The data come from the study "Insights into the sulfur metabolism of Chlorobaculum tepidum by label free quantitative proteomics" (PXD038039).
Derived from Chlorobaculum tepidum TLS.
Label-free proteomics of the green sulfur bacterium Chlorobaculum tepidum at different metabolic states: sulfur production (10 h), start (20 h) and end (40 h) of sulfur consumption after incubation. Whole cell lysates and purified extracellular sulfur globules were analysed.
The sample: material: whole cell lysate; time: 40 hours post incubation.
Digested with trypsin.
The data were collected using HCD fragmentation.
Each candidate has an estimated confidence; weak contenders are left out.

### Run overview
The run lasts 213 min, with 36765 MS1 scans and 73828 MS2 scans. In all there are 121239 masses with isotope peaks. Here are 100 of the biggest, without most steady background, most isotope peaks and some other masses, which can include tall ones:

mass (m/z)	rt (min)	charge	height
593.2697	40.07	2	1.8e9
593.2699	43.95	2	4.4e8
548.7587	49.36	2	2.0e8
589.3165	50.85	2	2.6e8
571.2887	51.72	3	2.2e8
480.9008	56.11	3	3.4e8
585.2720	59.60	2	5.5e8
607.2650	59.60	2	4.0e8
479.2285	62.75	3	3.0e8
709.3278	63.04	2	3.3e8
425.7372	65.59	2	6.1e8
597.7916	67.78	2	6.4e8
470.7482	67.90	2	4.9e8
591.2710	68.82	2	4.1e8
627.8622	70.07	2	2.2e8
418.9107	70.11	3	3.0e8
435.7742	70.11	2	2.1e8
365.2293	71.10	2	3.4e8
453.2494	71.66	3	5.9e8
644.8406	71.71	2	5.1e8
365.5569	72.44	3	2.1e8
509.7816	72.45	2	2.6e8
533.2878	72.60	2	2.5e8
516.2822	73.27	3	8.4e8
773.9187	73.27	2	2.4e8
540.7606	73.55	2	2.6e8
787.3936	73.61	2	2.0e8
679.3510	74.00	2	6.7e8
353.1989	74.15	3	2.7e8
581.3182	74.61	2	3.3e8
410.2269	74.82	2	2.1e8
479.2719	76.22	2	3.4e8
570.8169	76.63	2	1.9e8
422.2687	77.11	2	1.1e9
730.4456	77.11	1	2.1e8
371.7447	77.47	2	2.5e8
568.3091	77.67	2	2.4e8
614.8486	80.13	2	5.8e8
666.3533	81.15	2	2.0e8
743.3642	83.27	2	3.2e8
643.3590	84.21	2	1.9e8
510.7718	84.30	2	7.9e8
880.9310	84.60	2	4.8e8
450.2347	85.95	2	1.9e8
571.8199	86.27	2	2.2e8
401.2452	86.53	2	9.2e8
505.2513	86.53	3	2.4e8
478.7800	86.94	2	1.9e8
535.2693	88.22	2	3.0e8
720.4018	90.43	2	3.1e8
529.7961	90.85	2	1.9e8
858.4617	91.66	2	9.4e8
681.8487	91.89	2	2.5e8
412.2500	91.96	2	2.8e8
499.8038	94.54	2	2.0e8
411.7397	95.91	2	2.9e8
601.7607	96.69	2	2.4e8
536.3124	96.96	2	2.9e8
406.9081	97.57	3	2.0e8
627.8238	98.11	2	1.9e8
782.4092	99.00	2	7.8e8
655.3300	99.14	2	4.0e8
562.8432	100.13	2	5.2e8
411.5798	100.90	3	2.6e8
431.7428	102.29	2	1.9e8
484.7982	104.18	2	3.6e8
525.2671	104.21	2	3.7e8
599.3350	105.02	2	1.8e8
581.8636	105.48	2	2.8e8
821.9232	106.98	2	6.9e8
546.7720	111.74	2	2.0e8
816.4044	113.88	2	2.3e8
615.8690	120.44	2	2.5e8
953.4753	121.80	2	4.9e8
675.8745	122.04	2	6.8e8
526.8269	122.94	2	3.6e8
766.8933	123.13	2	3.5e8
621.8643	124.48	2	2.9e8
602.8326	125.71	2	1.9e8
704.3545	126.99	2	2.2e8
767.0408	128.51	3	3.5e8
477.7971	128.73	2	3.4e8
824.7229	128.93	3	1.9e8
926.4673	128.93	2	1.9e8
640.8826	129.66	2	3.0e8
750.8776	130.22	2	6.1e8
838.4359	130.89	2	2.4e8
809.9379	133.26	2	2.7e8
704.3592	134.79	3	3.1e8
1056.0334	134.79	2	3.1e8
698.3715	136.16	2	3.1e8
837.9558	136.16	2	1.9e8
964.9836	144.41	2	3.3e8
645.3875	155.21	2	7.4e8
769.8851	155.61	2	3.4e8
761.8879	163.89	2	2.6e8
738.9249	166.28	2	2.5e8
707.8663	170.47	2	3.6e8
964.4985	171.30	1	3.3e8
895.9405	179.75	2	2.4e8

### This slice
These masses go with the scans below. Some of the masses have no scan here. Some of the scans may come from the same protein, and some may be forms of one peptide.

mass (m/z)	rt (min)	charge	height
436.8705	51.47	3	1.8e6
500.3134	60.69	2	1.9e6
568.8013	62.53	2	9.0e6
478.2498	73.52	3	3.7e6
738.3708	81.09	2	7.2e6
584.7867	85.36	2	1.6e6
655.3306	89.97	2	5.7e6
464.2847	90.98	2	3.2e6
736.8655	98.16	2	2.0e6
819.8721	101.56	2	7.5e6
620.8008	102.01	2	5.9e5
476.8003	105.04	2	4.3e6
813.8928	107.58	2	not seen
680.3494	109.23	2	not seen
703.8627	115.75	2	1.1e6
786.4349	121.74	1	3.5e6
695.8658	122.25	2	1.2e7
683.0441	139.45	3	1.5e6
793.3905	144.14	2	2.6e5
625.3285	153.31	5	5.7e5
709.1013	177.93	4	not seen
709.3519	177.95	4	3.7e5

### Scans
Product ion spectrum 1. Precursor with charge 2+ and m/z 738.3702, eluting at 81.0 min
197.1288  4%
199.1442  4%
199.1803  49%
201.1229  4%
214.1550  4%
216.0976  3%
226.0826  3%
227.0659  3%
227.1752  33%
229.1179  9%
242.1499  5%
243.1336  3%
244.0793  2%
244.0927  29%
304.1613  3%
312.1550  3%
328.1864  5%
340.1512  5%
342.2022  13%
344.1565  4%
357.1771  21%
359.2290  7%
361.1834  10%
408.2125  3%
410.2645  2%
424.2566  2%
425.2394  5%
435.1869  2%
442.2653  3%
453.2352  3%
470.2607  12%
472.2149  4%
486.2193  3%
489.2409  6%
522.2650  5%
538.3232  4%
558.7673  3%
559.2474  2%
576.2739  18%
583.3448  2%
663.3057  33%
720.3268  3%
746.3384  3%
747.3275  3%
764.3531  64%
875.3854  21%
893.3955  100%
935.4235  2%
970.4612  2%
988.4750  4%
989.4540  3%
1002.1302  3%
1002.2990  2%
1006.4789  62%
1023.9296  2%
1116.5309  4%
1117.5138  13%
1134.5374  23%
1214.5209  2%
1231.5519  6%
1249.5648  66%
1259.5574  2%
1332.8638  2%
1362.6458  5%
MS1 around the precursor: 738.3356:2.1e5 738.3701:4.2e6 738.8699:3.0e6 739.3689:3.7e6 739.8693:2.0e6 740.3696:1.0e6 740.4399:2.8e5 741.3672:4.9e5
First choice: LLDQLETSSQGER (99%)
Labelled peaks:
y2 304.1613
y3 361.1834
y4 489.2409
y5 576.2739
y6 663.3057
y7 764.3531
y8 893.3955
y9 1006.4789
y10 1134.5374
y11 1249.5648
y12 1362.6458
b2 227.1752
b3 342.2022
b4 470.2607
b5 583.3448
y3-NH3 344.1565
y4-NH3 472.2149
y5-NH3 559.2474
y7-H2O 746.3384
y7-NH3 747.3275
y8-H2O 875.3854
y9-H2O 988.4750
y9-NH3 989.4540
y10-H2O 1116.5309
y10-NH3 1117.5138
y10-H2O²⁺ 558.7673
y11-H2O 1231.5519
b4-NH3 453.2352
a2 199.1803
a4 442.2653
int. LD-CO 201.1229
int. QL-CO 214.1550
int. SQ 216.0976
int. LD 229.1179
int. QL 242.1499
int. LE 243.1336
int. DQ 244.0927
int. LDQ 357.1771
int. DQLE 486.2193

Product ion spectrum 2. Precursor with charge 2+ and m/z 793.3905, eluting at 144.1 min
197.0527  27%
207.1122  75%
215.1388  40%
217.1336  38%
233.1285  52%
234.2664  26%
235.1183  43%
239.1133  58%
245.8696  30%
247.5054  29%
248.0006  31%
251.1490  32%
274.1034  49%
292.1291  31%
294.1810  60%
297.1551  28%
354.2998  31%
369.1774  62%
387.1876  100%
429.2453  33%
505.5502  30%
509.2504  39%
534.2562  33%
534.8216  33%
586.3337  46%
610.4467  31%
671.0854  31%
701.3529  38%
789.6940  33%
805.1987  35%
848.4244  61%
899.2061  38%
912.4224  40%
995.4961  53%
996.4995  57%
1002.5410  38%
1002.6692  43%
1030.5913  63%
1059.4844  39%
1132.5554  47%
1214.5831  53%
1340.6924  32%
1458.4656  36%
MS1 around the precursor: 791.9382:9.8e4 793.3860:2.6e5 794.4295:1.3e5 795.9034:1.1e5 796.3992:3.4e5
First choice: no peptide assigned

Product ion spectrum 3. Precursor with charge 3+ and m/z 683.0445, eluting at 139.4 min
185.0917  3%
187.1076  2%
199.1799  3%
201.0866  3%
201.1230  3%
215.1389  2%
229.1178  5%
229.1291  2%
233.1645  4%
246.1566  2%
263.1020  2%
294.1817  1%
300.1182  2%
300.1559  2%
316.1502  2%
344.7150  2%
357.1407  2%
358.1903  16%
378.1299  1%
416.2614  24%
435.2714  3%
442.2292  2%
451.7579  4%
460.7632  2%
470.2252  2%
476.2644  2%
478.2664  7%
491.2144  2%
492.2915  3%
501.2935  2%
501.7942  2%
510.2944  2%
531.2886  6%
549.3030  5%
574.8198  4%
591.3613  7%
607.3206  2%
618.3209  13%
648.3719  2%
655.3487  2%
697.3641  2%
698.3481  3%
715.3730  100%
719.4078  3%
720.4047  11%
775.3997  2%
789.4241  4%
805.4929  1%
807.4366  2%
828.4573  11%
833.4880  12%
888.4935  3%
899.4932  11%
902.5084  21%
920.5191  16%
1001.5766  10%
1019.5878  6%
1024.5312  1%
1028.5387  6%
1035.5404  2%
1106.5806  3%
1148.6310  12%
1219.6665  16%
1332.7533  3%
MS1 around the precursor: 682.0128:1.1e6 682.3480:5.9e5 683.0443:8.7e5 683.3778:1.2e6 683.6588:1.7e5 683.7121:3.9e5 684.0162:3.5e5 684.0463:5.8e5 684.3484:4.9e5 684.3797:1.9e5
First choice: LLAHGVELSVEALPSDGIAR (99%)
Labelled peaks:
y2 246.1566
y4 416.2614
y5 531.2886
y6 618.3209
y7 715.3730
y7²⁺ 358.1903
y8 828.4573
y9 899.4932
y10 1028.5387
b4 435.2714
b5 492.2915
b6 591.3613
b7 720.4047
b8 833.4880
b9 920.5191
b9²⁺ 460.7632
b10 1019.5878
b10²⁺ 510.2944
b11 1148.6310
b11²⁺ 574.8198
b12 1219.6665
b13 1332.7533
y2-NH3 229.1291
y7-H2O 697.3641
y7-NH3 698.3481
b9-H2O 902.5084
b9-H2O²⁺ 451.7579
b10-H2O 1001.5766
b10-H2O²⁺ 501.2935
b16-H2O²⁺ 807.4366
a2 199.1799
a8 805.4929
int. PS 185.0917
int. SV 187.1076
int. EA 201.0866
int. LS 201.1230
int. VE 229.1178
int. PSD 300.1182
int. VEA 300.1559
int. SVE 316.1502
int. PSDG 357.1407
int. PSDGI 470.2252
b10-H2O²⁺ M+1 501.7942

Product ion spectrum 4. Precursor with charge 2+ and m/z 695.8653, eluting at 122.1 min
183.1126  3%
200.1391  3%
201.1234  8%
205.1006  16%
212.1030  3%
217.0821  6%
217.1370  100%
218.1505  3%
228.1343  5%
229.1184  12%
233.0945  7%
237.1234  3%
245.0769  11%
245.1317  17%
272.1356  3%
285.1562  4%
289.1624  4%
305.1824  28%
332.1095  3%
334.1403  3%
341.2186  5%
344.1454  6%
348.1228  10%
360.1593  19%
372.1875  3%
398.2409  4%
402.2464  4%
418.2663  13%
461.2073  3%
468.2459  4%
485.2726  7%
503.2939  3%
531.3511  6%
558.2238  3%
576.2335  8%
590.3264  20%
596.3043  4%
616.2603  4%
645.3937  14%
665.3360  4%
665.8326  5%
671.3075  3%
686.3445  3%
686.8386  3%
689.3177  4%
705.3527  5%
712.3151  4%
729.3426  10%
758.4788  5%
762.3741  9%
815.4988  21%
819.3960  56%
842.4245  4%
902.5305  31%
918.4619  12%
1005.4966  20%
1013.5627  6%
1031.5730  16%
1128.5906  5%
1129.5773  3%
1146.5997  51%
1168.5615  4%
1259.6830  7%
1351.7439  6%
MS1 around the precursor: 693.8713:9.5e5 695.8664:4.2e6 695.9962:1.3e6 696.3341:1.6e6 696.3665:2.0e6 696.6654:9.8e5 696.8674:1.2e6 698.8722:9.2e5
First choice: MLDESGLNLISAK (99%)
Labelled peaks:
y2 218.1505
y3 305.1824
y4 418.2663
y5 531.3511
y6 645.3937
y7 758.4788
y8 815.4988
y9 902.5305
y10 1031.5730
y11 1146.5997
y12 1259.6830
b2 245.1317
b3 360.1593
b5 576.2335
y2-H2O 200.1391
y2-NH3 201.1234
y10-H2O 1013.5627
y11-H2O 1128.5906
y11-NH3 1129.5773
b5-H2O 558.2238
a2 217.1370
int. ES 217.0821
int. LN 228.1343
int. LD 229.1184
int. DE 245.0769
int. GLN 285.1562
int. DES 332.1095
int. LNL 341.2186
int. SGLN 372.1875
int. GLNL 398.2409

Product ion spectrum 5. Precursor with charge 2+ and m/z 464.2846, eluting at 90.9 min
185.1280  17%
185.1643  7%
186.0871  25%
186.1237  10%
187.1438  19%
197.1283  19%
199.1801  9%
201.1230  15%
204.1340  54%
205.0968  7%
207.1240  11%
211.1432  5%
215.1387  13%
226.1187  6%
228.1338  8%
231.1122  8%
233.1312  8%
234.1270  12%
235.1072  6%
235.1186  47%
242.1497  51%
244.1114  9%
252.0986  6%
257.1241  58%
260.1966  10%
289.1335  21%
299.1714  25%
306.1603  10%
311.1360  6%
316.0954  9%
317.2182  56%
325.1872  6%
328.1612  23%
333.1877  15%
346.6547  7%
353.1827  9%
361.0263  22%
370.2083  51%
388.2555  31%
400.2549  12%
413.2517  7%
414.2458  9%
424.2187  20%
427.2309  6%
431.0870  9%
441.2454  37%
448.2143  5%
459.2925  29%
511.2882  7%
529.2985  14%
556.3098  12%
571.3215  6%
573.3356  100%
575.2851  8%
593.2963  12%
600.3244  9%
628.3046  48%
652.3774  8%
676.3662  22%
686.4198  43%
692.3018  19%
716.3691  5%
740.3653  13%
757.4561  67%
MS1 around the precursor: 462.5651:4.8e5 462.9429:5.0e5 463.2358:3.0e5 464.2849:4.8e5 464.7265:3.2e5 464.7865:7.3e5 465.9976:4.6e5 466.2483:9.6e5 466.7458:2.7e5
First choice: GLAINAAIGK (99%)
Labelled peaks:
y2 204.1340
y3 317.2182
y4 388.2555
y5 459.2925
y6 573.3356
y7 686.4198
y8 757.4561
b3 242.1497
y2-H2O 186.1237
y6-NH3 556.3098
int. NAA 257.1241
int. AIN 299.1714
int. AINA 370.2083

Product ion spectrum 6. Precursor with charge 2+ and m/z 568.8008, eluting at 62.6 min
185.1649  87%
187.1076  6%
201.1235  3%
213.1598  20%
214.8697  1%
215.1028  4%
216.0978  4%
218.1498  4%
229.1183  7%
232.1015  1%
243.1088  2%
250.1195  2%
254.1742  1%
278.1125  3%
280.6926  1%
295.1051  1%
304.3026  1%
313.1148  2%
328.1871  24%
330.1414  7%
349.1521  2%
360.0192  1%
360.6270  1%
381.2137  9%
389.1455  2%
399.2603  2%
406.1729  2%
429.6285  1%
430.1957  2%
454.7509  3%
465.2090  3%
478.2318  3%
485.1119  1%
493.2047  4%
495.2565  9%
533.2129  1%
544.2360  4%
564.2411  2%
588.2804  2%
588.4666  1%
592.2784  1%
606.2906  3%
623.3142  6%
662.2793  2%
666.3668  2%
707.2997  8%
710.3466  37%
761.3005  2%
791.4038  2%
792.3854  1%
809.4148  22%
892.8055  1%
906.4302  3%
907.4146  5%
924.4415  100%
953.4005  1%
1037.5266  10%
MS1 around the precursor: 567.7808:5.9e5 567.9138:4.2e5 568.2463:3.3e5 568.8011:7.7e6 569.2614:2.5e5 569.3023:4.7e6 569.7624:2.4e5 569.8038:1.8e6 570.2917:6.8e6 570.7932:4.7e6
First choice: VIDVSQNYAK (99%)
Labelled peaks:
y2 218.1498
y3 381.2137
y4 495.2565
y5 623.3142
y6 710.3466
y7 809.4148
y8 924.4415
y9 1037.5266
b2 213.1598
b3 328.1871
y2-NH3 201.1235
y4-NH3 478.2318
y5-NH3 606.2906
y7-H2O 791.4038
y7-NH3 792.3854
y8-H2O 906.4302
y8-NH3 907.4146
a2 185.1649
int. VS 187.1076
int. DV 215.1028
int. SQ 216.0978
int. ID 229.1183
int. QN 243.1088
int. NY-CO 250.1195
int. NY 278.1125
int. SQN 330.1414
int. NYA 349.1521
int. QNY 406.1729
int. DVSQ 430.1957
int. SQNY 493.2047

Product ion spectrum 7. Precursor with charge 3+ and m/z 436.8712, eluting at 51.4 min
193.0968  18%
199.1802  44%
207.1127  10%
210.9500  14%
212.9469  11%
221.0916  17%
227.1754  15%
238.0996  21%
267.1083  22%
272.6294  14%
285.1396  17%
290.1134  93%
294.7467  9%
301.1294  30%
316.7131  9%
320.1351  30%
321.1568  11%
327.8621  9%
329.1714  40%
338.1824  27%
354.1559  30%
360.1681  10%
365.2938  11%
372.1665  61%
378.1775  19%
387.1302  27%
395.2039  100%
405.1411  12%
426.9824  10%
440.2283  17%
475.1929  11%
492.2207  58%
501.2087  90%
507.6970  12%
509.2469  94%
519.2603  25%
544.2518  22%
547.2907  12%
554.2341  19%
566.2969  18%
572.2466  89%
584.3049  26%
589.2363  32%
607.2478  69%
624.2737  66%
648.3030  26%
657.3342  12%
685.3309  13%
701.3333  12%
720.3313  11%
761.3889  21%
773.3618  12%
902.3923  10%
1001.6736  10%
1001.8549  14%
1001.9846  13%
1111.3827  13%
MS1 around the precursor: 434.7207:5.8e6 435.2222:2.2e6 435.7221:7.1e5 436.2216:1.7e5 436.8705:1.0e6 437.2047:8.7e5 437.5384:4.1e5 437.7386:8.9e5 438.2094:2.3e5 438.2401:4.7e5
First choice: AYHEALDNGYR (99%)
Labelled peaks:
y2 338.1824
y3 395.2039
y4 509.2469
y5 624.2737
b3 372.1665
b4 501.2087
b5 572.2466
b6 685.3309
y2-NH3 321.1568
y3-NH3 378.1775
y4-NH3 492.2207
y5-NH3 607.2478
y6-NH3 720.3313
b3-H2O 354.1559
b5-H2O 554.2341
a2 207.1127
a5 544.2518
a6 657.3342
int. GY-CO 193.0968
int. GY 221.0916
int. HE 267.1083
int. YH 301.1294

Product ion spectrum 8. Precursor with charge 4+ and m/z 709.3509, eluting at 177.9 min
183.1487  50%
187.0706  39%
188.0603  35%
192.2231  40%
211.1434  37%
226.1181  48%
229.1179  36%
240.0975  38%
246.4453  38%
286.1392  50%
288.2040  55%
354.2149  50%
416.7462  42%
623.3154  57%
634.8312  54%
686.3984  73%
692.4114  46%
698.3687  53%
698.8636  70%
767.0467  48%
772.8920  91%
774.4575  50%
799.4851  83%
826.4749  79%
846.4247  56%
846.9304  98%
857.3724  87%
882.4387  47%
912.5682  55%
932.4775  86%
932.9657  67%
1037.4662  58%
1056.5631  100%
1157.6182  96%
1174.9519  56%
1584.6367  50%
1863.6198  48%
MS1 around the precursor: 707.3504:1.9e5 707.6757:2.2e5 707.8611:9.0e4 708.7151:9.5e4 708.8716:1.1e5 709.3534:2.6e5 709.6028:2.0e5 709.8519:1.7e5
First choice: ADWQGLDALTAFMQQTTESHLDKVK as its M+1 isotope (90%)
Labelled peaks:
y7 826.4749
y9 1056.5631
y10 1157.6182
y13²⁺ 772.8920
y14²⁺ 846.4247
y16²⁺ 932.4775
b2 187.0706
b8 857.3724
y11-NH3²⁺ 634.8312
y12-H2O²⁺ 698.3687
y12-NH3²⁺ 698.8636
int. GLD 286.1392
y14²⁺ M+1 846.9304

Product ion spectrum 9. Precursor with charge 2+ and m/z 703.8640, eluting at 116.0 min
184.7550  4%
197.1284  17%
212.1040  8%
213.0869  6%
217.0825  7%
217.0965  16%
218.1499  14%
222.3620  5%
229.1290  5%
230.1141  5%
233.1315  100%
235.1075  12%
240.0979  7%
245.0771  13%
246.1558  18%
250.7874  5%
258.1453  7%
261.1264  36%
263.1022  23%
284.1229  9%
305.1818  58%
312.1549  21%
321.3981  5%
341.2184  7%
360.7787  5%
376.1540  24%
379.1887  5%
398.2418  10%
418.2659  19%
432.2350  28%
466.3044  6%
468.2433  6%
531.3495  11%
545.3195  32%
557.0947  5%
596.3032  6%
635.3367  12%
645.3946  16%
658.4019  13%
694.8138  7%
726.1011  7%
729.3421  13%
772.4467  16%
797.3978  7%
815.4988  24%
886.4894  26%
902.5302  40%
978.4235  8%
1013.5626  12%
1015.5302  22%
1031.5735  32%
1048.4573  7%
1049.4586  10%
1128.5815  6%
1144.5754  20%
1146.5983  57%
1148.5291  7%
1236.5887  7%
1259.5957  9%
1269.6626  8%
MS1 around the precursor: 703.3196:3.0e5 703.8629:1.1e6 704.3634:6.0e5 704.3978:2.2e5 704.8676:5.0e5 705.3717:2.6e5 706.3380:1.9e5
Relative to scan 4, this peptide measures about 16.00 Da heavier. The peaks in common include that scan's y3, y4, y5, y6, y8, y9, y10 and y11. Moved by the same mass: that scan's b2 to 261.1264, b3 to 376.1540.
First choice: M(ox)LDESGLNLISAK (99%)
Labelled peaks:
y2 218.1499
y3 305.1818
y4 418.2659
y5 531.3495
y6 645.3946
y8 815.4988
y9 902.5302
y10 1031.5735
y11 1146.5983
b2 261.1264
b3 376.1540
y10-H2O 1013.5626
y11-H2O 1128.5815
b2-CH4SO 197.1284
b3-CH4SO 312.1549
a2 233.1315
int. ES 217.0825
int. DE 245.0771
int. SGL 258.1453
int. LNL 341.2184
int. GLNL 398.2418
Probable co-eluting peptide: FDEENNILWAR, 2+, precursor 703.84. Ions: y2 246.1558, b2 263.1022, y3 432.2350, y4 545.3195, y5 658.4019, y6 772.4467, y7 886.4894, y8 1015.5302, y9 1144.5754, y10 1259.5957

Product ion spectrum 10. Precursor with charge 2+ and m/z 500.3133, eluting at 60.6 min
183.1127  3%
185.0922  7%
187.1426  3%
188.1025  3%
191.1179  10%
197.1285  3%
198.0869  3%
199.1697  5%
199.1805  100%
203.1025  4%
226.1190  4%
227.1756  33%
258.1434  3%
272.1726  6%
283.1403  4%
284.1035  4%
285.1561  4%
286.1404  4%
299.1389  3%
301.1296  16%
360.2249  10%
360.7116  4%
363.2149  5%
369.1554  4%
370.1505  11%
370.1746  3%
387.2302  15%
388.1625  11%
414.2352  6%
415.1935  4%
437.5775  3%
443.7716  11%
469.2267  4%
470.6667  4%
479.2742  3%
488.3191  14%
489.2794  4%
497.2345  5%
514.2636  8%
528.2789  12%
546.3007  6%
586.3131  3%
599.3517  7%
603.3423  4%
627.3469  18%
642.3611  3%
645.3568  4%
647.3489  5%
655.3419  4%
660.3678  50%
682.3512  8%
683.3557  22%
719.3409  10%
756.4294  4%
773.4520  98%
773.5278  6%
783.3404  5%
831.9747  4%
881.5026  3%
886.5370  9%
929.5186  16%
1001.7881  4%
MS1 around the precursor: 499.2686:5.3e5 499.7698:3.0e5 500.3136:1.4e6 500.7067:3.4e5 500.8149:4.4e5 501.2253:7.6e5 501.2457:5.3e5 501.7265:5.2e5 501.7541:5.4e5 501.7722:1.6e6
First choice: IILGDKNVK (99%)
Labelled peaks:
y3 360.2249
y4 488.3191
y5 603.3423
y6 660.3678
y7 773.4520
y7²⁺ 387.2302
y8 886.5370
y8²⁺ 443.7716
b2 227.1756
y6-H2O 642.3611
y7-NH3 756.4294
a2 199.1805
int. LGD 286.1404
int. LGDK 414.2352
int. GDKN 415.1935

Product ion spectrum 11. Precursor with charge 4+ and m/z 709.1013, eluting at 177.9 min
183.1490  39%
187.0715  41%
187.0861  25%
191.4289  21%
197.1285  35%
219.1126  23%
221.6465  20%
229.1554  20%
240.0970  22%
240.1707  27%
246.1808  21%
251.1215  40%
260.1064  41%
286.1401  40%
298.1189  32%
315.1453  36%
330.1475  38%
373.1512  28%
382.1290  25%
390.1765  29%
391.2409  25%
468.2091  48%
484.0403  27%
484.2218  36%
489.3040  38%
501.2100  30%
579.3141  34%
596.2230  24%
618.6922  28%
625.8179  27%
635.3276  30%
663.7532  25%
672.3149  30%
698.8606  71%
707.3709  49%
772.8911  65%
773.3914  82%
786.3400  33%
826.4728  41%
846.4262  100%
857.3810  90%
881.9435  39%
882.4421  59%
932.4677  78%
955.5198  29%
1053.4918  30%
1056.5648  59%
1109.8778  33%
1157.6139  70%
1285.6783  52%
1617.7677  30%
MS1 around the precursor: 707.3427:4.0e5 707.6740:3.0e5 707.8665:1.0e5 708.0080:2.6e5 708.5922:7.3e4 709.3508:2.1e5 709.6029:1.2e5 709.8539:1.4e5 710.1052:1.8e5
First choice: ADWQGLDALTAFMQQTTESHLDKVK (99%)
Labelled peaks:
y2 246.1808
y4 489.3040
y7 826.4728
y8 955.5198
y9 1056.5648
y10 1157.6139
y10²⁺ 579.3141
y11 1285.6783
y12²⁺ 707.3709
y13²⁺ 772.8911
y14²⁺ 846.4262
y15²⁺ 881.9435
y16²⁺ 932.4677
b2 187.0715
b3 373.1512
b4 501.2100
b7 786.3400
b8 857.3810
y2-NH3 229.1554
y12-NH3²⁺ 698.8606
b10-H2O 1053.4918
int. AF 219.1126
int. MQ 260.1064
int. GLD 286.1401
int. WQ 315.1453
y13²⁺ M+1 773.3914
y15²⁺ M+1 882.4421

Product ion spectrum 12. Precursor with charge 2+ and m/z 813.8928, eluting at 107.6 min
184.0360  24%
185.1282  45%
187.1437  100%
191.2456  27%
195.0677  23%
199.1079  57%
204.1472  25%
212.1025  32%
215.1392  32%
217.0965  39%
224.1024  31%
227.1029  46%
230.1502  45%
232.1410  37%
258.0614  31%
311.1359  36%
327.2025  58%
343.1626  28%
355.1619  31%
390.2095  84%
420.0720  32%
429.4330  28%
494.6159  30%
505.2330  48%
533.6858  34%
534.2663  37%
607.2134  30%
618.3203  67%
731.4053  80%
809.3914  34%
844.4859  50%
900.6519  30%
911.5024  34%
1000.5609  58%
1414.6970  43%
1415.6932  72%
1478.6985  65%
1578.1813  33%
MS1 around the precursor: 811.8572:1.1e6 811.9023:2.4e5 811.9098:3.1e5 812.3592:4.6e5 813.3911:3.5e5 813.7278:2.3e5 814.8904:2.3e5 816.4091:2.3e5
First choice: FSATDNM(ox)LIIDAGSR (90%)
Labelled peaks:
y4 390.2095
y5 505.2330
y6 618.3203
y7 731.4053
y8 844.4859
b2-H2O 217.0965

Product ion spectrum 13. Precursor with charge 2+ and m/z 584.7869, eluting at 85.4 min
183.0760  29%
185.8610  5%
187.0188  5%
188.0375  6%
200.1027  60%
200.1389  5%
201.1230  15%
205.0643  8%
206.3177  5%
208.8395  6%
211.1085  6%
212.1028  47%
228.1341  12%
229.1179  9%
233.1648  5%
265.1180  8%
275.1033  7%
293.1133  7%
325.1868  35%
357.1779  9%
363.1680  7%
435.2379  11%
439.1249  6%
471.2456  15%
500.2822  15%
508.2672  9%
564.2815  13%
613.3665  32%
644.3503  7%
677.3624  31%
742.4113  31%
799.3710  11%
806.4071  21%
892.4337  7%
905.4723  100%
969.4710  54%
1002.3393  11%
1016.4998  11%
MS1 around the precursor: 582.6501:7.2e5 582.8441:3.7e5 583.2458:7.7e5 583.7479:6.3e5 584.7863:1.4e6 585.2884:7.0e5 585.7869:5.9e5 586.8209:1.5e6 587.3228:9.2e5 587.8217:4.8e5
First choice: AQYELELM(ox)R (99%)
Labelled peaks:
y3 435.2379
y4 564.2815
y5 677.3624
y6 806.4071
y7 969.4710
b2 200.1027
b3 363.1680
y4-CH4SO 500.2822
y5-CH4SO 613.3665
y6-CH4SO 742.4113
y7-CH4SO 905.4723
b2-NH3 183.0760

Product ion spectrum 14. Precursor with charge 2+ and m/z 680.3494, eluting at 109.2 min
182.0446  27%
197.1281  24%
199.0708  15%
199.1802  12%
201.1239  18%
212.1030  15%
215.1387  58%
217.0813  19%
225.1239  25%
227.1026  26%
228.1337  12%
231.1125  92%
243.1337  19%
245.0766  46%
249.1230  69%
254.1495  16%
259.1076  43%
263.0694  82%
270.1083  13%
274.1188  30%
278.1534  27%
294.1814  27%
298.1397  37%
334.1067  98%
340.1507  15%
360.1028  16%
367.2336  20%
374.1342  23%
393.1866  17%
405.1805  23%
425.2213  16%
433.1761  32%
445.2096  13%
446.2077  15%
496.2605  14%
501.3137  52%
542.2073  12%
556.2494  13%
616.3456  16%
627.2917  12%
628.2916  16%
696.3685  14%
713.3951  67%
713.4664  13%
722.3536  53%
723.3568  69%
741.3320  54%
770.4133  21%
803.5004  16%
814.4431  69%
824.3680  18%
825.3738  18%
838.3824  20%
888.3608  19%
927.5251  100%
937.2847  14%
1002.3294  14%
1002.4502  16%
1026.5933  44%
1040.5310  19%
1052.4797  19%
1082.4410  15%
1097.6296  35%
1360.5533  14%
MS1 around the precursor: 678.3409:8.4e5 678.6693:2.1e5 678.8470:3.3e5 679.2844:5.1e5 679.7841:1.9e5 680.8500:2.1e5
First choice: DM(ox)AVLTPDGLVGR (99%)
Labelled peaks:
y5 501.3137
y6 616.3456
y7 713.3951
y8 814.4431
y9 927.5251
y10 1026.5933
y11 1097.6296
b2 263.0694
b3 334.1067
b4 433.1761
y7-NH3 696.3685
b2-CH4SO 199.0708
b3-CH4SO 270.1083
a4 405.1805

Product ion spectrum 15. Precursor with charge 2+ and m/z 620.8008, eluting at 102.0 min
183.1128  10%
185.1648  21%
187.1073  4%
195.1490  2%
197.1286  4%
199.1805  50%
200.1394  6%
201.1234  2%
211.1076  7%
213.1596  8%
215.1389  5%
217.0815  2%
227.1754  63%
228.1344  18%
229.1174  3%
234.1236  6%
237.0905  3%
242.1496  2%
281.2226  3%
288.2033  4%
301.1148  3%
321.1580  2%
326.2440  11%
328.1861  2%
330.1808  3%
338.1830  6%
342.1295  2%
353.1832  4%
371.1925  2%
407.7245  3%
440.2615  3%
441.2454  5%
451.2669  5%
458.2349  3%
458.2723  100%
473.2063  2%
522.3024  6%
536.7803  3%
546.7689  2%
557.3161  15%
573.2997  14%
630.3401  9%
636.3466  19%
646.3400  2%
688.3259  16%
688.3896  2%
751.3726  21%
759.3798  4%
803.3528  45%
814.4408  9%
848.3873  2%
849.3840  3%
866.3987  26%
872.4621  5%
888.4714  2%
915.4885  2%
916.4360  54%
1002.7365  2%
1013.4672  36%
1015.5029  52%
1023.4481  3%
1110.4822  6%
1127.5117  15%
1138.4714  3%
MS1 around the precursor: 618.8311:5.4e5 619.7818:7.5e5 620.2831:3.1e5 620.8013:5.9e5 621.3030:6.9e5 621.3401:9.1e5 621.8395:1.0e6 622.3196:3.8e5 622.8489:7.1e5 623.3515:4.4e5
First choice: INFDDNALYR (99%)
Labelled peaks:
y2 338.1830
y3 451.2669
y4 522.3024
y5 636.3466
y6 751.3726
y7 866.3987
y8 1013.4672
y9 1127.5117
b2 228.1344
y2-NH3 321.1580
y7-H2O 848.3873
y9-NH3 1110.4822
b2-NH3 211.1076
b4-NH3 473.2063
a2 200.1394
int. DNA 301.1148
Probable co-eluting peptide: ILVIDDDPSVR, 2+, precursor 621.34. Ions: b2 227.1754, b3 326.2440, y4 458.2723, y5 573.2997, y6 688.3259, y7 803.3528, y8 916.4360, y9 1015.5029

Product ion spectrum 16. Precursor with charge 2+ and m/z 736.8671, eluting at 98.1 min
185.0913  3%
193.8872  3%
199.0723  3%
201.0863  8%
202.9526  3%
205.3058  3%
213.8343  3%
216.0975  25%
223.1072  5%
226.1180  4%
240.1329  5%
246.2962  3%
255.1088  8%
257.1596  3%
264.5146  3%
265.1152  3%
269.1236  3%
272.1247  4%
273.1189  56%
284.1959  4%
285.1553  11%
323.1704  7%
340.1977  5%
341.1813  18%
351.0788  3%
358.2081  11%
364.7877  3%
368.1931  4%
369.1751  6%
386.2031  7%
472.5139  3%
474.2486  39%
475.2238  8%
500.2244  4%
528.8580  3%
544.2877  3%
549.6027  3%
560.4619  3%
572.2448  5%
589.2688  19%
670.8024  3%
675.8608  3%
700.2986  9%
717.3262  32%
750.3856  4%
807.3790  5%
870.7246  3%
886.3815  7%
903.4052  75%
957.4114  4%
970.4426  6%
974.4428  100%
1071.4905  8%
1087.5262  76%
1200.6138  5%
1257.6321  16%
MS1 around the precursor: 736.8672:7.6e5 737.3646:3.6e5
First choice: TNGLLAWQNGNER (99%)
Labelled peaks:
y4 475.2238
y5 589.2688
y6 717.3262
y7 903.4052
y8 974.4428
y9 1087.5262
y10 1200.6138
y11 1257.6321
b2 216.0975
b3 273.1189
b4 386.2031
y5-NH3 572.2448
y6-NH3 700.2986
y7-NH3 886.3815
y8-NH3 957.4114
b2-NH3 199.0723
b3-H2O 255.1088
b4-H2O 368.1931
b4-NH3 369.1751
a4 358.2081
int. GLL 284.1959
int. NGL 285.1553
int. AWQN 500.2244

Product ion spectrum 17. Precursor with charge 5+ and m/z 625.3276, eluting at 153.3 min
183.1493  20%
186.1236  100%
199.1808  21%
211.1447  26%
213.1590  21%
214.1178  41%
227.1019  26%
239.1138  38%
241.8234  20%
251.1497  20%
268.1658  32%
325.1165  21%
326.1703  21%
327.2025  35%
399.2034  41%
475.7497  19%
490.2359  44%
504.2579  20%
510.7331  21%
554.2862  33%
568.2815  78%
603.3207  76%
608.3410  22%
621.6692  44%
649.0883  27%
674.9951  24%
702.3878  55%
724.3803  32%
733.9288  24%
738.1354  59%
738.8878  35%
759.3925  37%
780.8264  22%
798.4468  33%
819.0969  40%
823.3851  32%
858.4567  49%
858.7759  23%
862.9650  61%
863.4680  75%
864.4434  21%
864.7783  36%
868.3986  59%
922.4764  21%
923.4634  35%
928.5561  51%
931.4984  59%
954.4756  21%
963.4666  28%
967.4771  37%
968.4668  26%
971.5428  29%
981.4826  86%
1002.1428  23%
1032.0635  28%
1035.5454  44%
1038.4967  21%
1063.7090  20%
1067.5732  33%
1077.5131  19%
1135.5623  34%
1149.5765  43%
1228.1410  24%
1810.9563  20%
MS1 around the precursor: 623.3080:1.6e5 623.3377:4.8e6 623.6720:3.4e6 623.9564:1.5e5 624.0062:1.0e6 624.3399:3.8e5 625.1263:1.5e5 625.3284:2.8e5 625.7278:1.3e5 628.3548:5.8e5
First choice: ATGSITHSAYASLHEELRPGDLLVLNNSR as its M+1 isotope (90%)
Labelled peaks:
y4 490.2359
y5 603.3207
y6 702.3878
y8 928.5561
y13²⁺ 733.9288
y14²⁺ 798.4468
y15²⁺ 862.9650
y16²⁺ 931.4984
y23³⁺ 864.4434
int. VLN 327.2025
y15²⁺ M+1 863.4680
y23³⁺ M+1 864.7783

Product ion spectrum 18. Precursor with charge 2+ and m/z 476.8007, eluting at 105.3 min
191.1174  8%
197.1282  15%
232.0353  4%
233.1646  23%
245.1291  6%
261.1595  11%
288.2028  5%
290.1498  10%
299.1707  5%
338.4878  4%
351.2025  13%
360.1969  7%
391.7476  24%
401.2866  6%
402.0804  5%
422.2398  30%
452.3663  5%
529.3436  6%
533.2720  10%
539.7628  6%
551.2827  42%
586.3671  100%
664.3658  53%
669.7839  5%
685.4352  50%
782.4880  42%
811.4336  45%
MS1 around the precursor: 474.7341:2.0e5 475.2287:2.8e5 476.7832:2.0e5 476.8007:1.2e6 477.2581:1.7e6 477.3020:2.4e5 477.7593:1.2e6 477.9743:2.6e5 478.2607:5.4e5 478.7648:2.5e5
First choice: GIPVGQIIR (99%)
Labelled peaks:
y2 288.2028
y3 401.2866
y4 529.3436
y5 586.3671
y6 685.4352
y7 782.4880
y7²⁺ 391.7476
int. PV 197.1282
int. GQI 299.1707
Probable co-eluting peptide: AAFLEAGFK, 2+, precursor 477.26. Ions: b3 290.1498, y3 351.2025, y4 422.2398, y5 551.2827, y6 664.3658, y7 811.4336

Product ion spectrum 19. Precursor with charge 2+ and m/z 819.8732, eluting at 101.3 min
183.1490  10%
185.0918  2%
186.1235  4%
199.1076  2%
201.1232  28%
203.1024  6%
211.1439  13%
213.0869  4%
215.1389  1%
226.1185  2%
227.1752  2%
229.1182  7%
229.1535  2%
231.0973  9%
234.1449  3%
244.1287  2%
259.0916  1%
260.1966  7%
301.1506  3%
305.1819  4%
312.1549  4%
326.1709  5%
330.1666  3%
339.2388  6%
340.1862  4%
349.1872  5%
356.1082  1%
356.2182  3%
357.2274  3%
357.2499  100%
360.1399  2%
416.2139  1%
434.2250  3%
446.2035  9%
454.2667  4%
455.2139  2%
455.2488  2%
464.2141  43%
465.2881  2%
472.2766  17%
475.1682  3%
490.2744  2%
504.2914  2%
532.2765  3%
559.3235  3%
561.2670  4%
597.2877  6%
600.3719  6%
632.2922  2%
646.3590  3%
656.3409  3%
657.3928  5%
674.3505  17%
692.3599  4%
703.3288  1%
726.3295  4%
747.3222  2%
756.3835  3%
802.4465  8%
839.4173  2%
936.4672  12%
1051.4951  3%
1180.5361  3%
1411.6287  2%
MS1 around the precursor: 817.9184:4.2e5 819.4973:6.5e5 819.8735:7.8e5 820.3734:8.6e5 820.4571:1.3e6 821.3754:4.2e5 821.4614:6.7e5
First choice: DITEEDPLEYEASK (99%)
Labelled peaks:
y2 234.1449
y3 305.1819
y4 434.2250
y5 597.2877
y6 726.3295
y7 839.4173
y8 936.4672
y9 1051.4951
y10 1180.5361
b2 229.1182
b3 330.1666
y4-H2O 416.2139
b3-H2O 312.1549
a2 201.1232

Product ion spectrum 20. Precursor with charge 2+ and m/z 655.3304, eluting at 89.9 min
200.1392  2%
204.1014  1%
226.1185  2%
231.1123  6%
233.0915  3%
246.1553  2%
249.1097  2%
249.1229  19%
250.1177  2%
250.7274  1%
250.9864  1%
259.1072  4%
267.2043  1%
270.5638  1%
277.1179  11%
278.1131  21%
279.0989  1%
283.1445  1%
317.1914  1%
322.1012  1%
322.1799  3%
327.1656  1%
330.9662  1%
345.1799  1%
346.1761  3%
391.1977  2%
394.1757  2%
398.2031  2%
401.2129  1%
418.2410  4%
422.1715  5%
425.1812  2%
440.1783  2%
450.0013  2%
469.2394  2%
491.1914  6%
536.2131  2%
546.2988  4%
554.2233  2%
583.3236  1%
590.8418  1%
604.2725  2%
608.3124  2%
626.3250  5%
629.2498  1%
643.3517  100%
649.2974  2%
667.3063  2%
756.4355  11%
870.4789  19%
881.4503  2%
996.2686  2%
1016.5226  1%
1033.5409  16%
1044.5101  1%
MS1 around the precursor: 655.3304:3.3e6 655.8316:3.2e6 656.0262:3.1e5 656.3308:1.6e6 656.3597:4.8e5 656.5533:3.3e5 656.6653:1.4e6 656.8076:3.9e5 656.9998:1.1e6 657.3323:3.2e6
First choice: EFYNIPQTAAR (99%)
Labelled peaks:
y2 246.1553
y3 317.1914
y4 418.2410
y5 546.2988
y6 643.3517
y6²⁺ 322.1799
y7 756.4355
y8 870.4789
y9 1033.5409
b2 277.1179
b3 440.1783
b4 554.2233
b5 667.3063
y4-NH3 401.2129
y6-NH3 626.3250
y9-NH3 1016.5226
b2-H2O 259.1072
b3-H2O 422.1715
b4-H2O 536.2131
b5-H2O 649.2974
a2 249.1229
int. PQ 226.1185
int. YN-CO 250.1177
int. YN 278.1131
int. PQT 327.1656
int. YNI 391.1977
int. PQTA 398.2031
int. FYN 425.1812
int. PQTAA 469.2394

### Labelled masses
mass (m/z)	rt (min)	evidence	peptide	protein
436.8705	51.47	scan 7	AYHEALDNGYR	queA
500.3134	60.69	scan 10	IILGDKNVK	sucC
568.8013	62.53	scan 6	VIDVSQNYAK	Cell shape-determining protein MreC (Q8KEW4)
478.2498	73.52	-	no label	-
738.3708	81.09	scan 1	LLDQLETSSQGER	Epoxide hydrolase, putative (Q8KEH2)
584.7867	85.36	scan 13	AQYELELM(ox)R	Epoxide hydrolase, putative (Q8KEH2)
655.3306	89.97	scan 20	EFYNIPQTAAR	queA
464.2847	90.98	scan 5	GLAINAAIGK	Cell shape-determining protein MreC (Q8KEW4)
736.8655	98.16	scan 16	TNGLLAWQNGNER	Cell shape-determining protein MreC (Q8KEW4)
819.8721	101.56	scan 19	DITEEDPLEYEASK	sucC
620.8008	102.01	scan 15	INFDDNALYR	sucC
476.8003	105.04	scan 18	GIPVGQIIR	Cell shape-determining protein MreC (Q8KEW4)
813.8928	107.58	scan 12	FSATDNM(ox)LIIDAGSR	Cell shape-determining protein MreC (Q8KEW4)
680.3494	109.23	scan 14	DM(ox)AVLTPDGLVGR	Cell shape-determining protein MreC (Q8KEW4)
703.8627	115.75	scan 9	M(ox)LDESGLNLISAK	sucC
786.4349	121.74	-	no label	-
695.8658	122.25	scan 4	MLDESGLNLISAK	sucC
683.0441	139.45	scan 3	LLAHGVELSVEALPSDGIAR	queA
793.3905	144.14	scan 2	no label	-
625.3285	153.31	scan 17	ATGSITHSAYASLHEELRPGDLLVLNNSR as its M+1 isotope	queA
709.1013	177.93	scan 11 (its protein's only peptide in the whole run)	ADWQGLDALTAFMQQTTESHLDKVK	Phospholipid/glycerol acyltransferase domain-containing protein (Q8KDS7) (rests on one peptide)
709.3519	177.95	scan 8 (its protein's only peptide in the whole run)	ADWQGLDALTAFMQQTTESHLDKVK as its M+1 isotope	Phospholipid/glycerol acyltransferase domain-containing protein (Q8KDS7) (rests on one peptide)

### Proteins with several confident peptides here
- Scans 1 and 13: 2 peptides of Epoxide hydrolase, putative (CT0717, Q8KEH2). These scans cover residues 19-31 and 34-42 of its 318 residues.
- Scans 3, 7, 17 and 20: 4 peptides of S-adenosylmethionine:tRNA ribosyltransferase-isomerase (queA, Q8KEY7). These scans cover residues 34-62, 105-124, 223-233 and 319-329 of its 340 residues.
- Scans 4, 9, 10, 15 and 19: 4 peptides of Succinate--CoA ligase [ADP-forming] subunit beta (sucC, Q8KFE7). These scans cover residues 220-229, 238-251, 308-316 and 364-376 of its 392 residues.
- Scans 5, 6, 12, 14, 16 and 18: 6 peptides of Cell shape-determining protein MreC (CT0568, Q8KEW4). These scans cover residues 51-60, 126-140, 146-168, 188-200 and 231-239 of its 288 residues.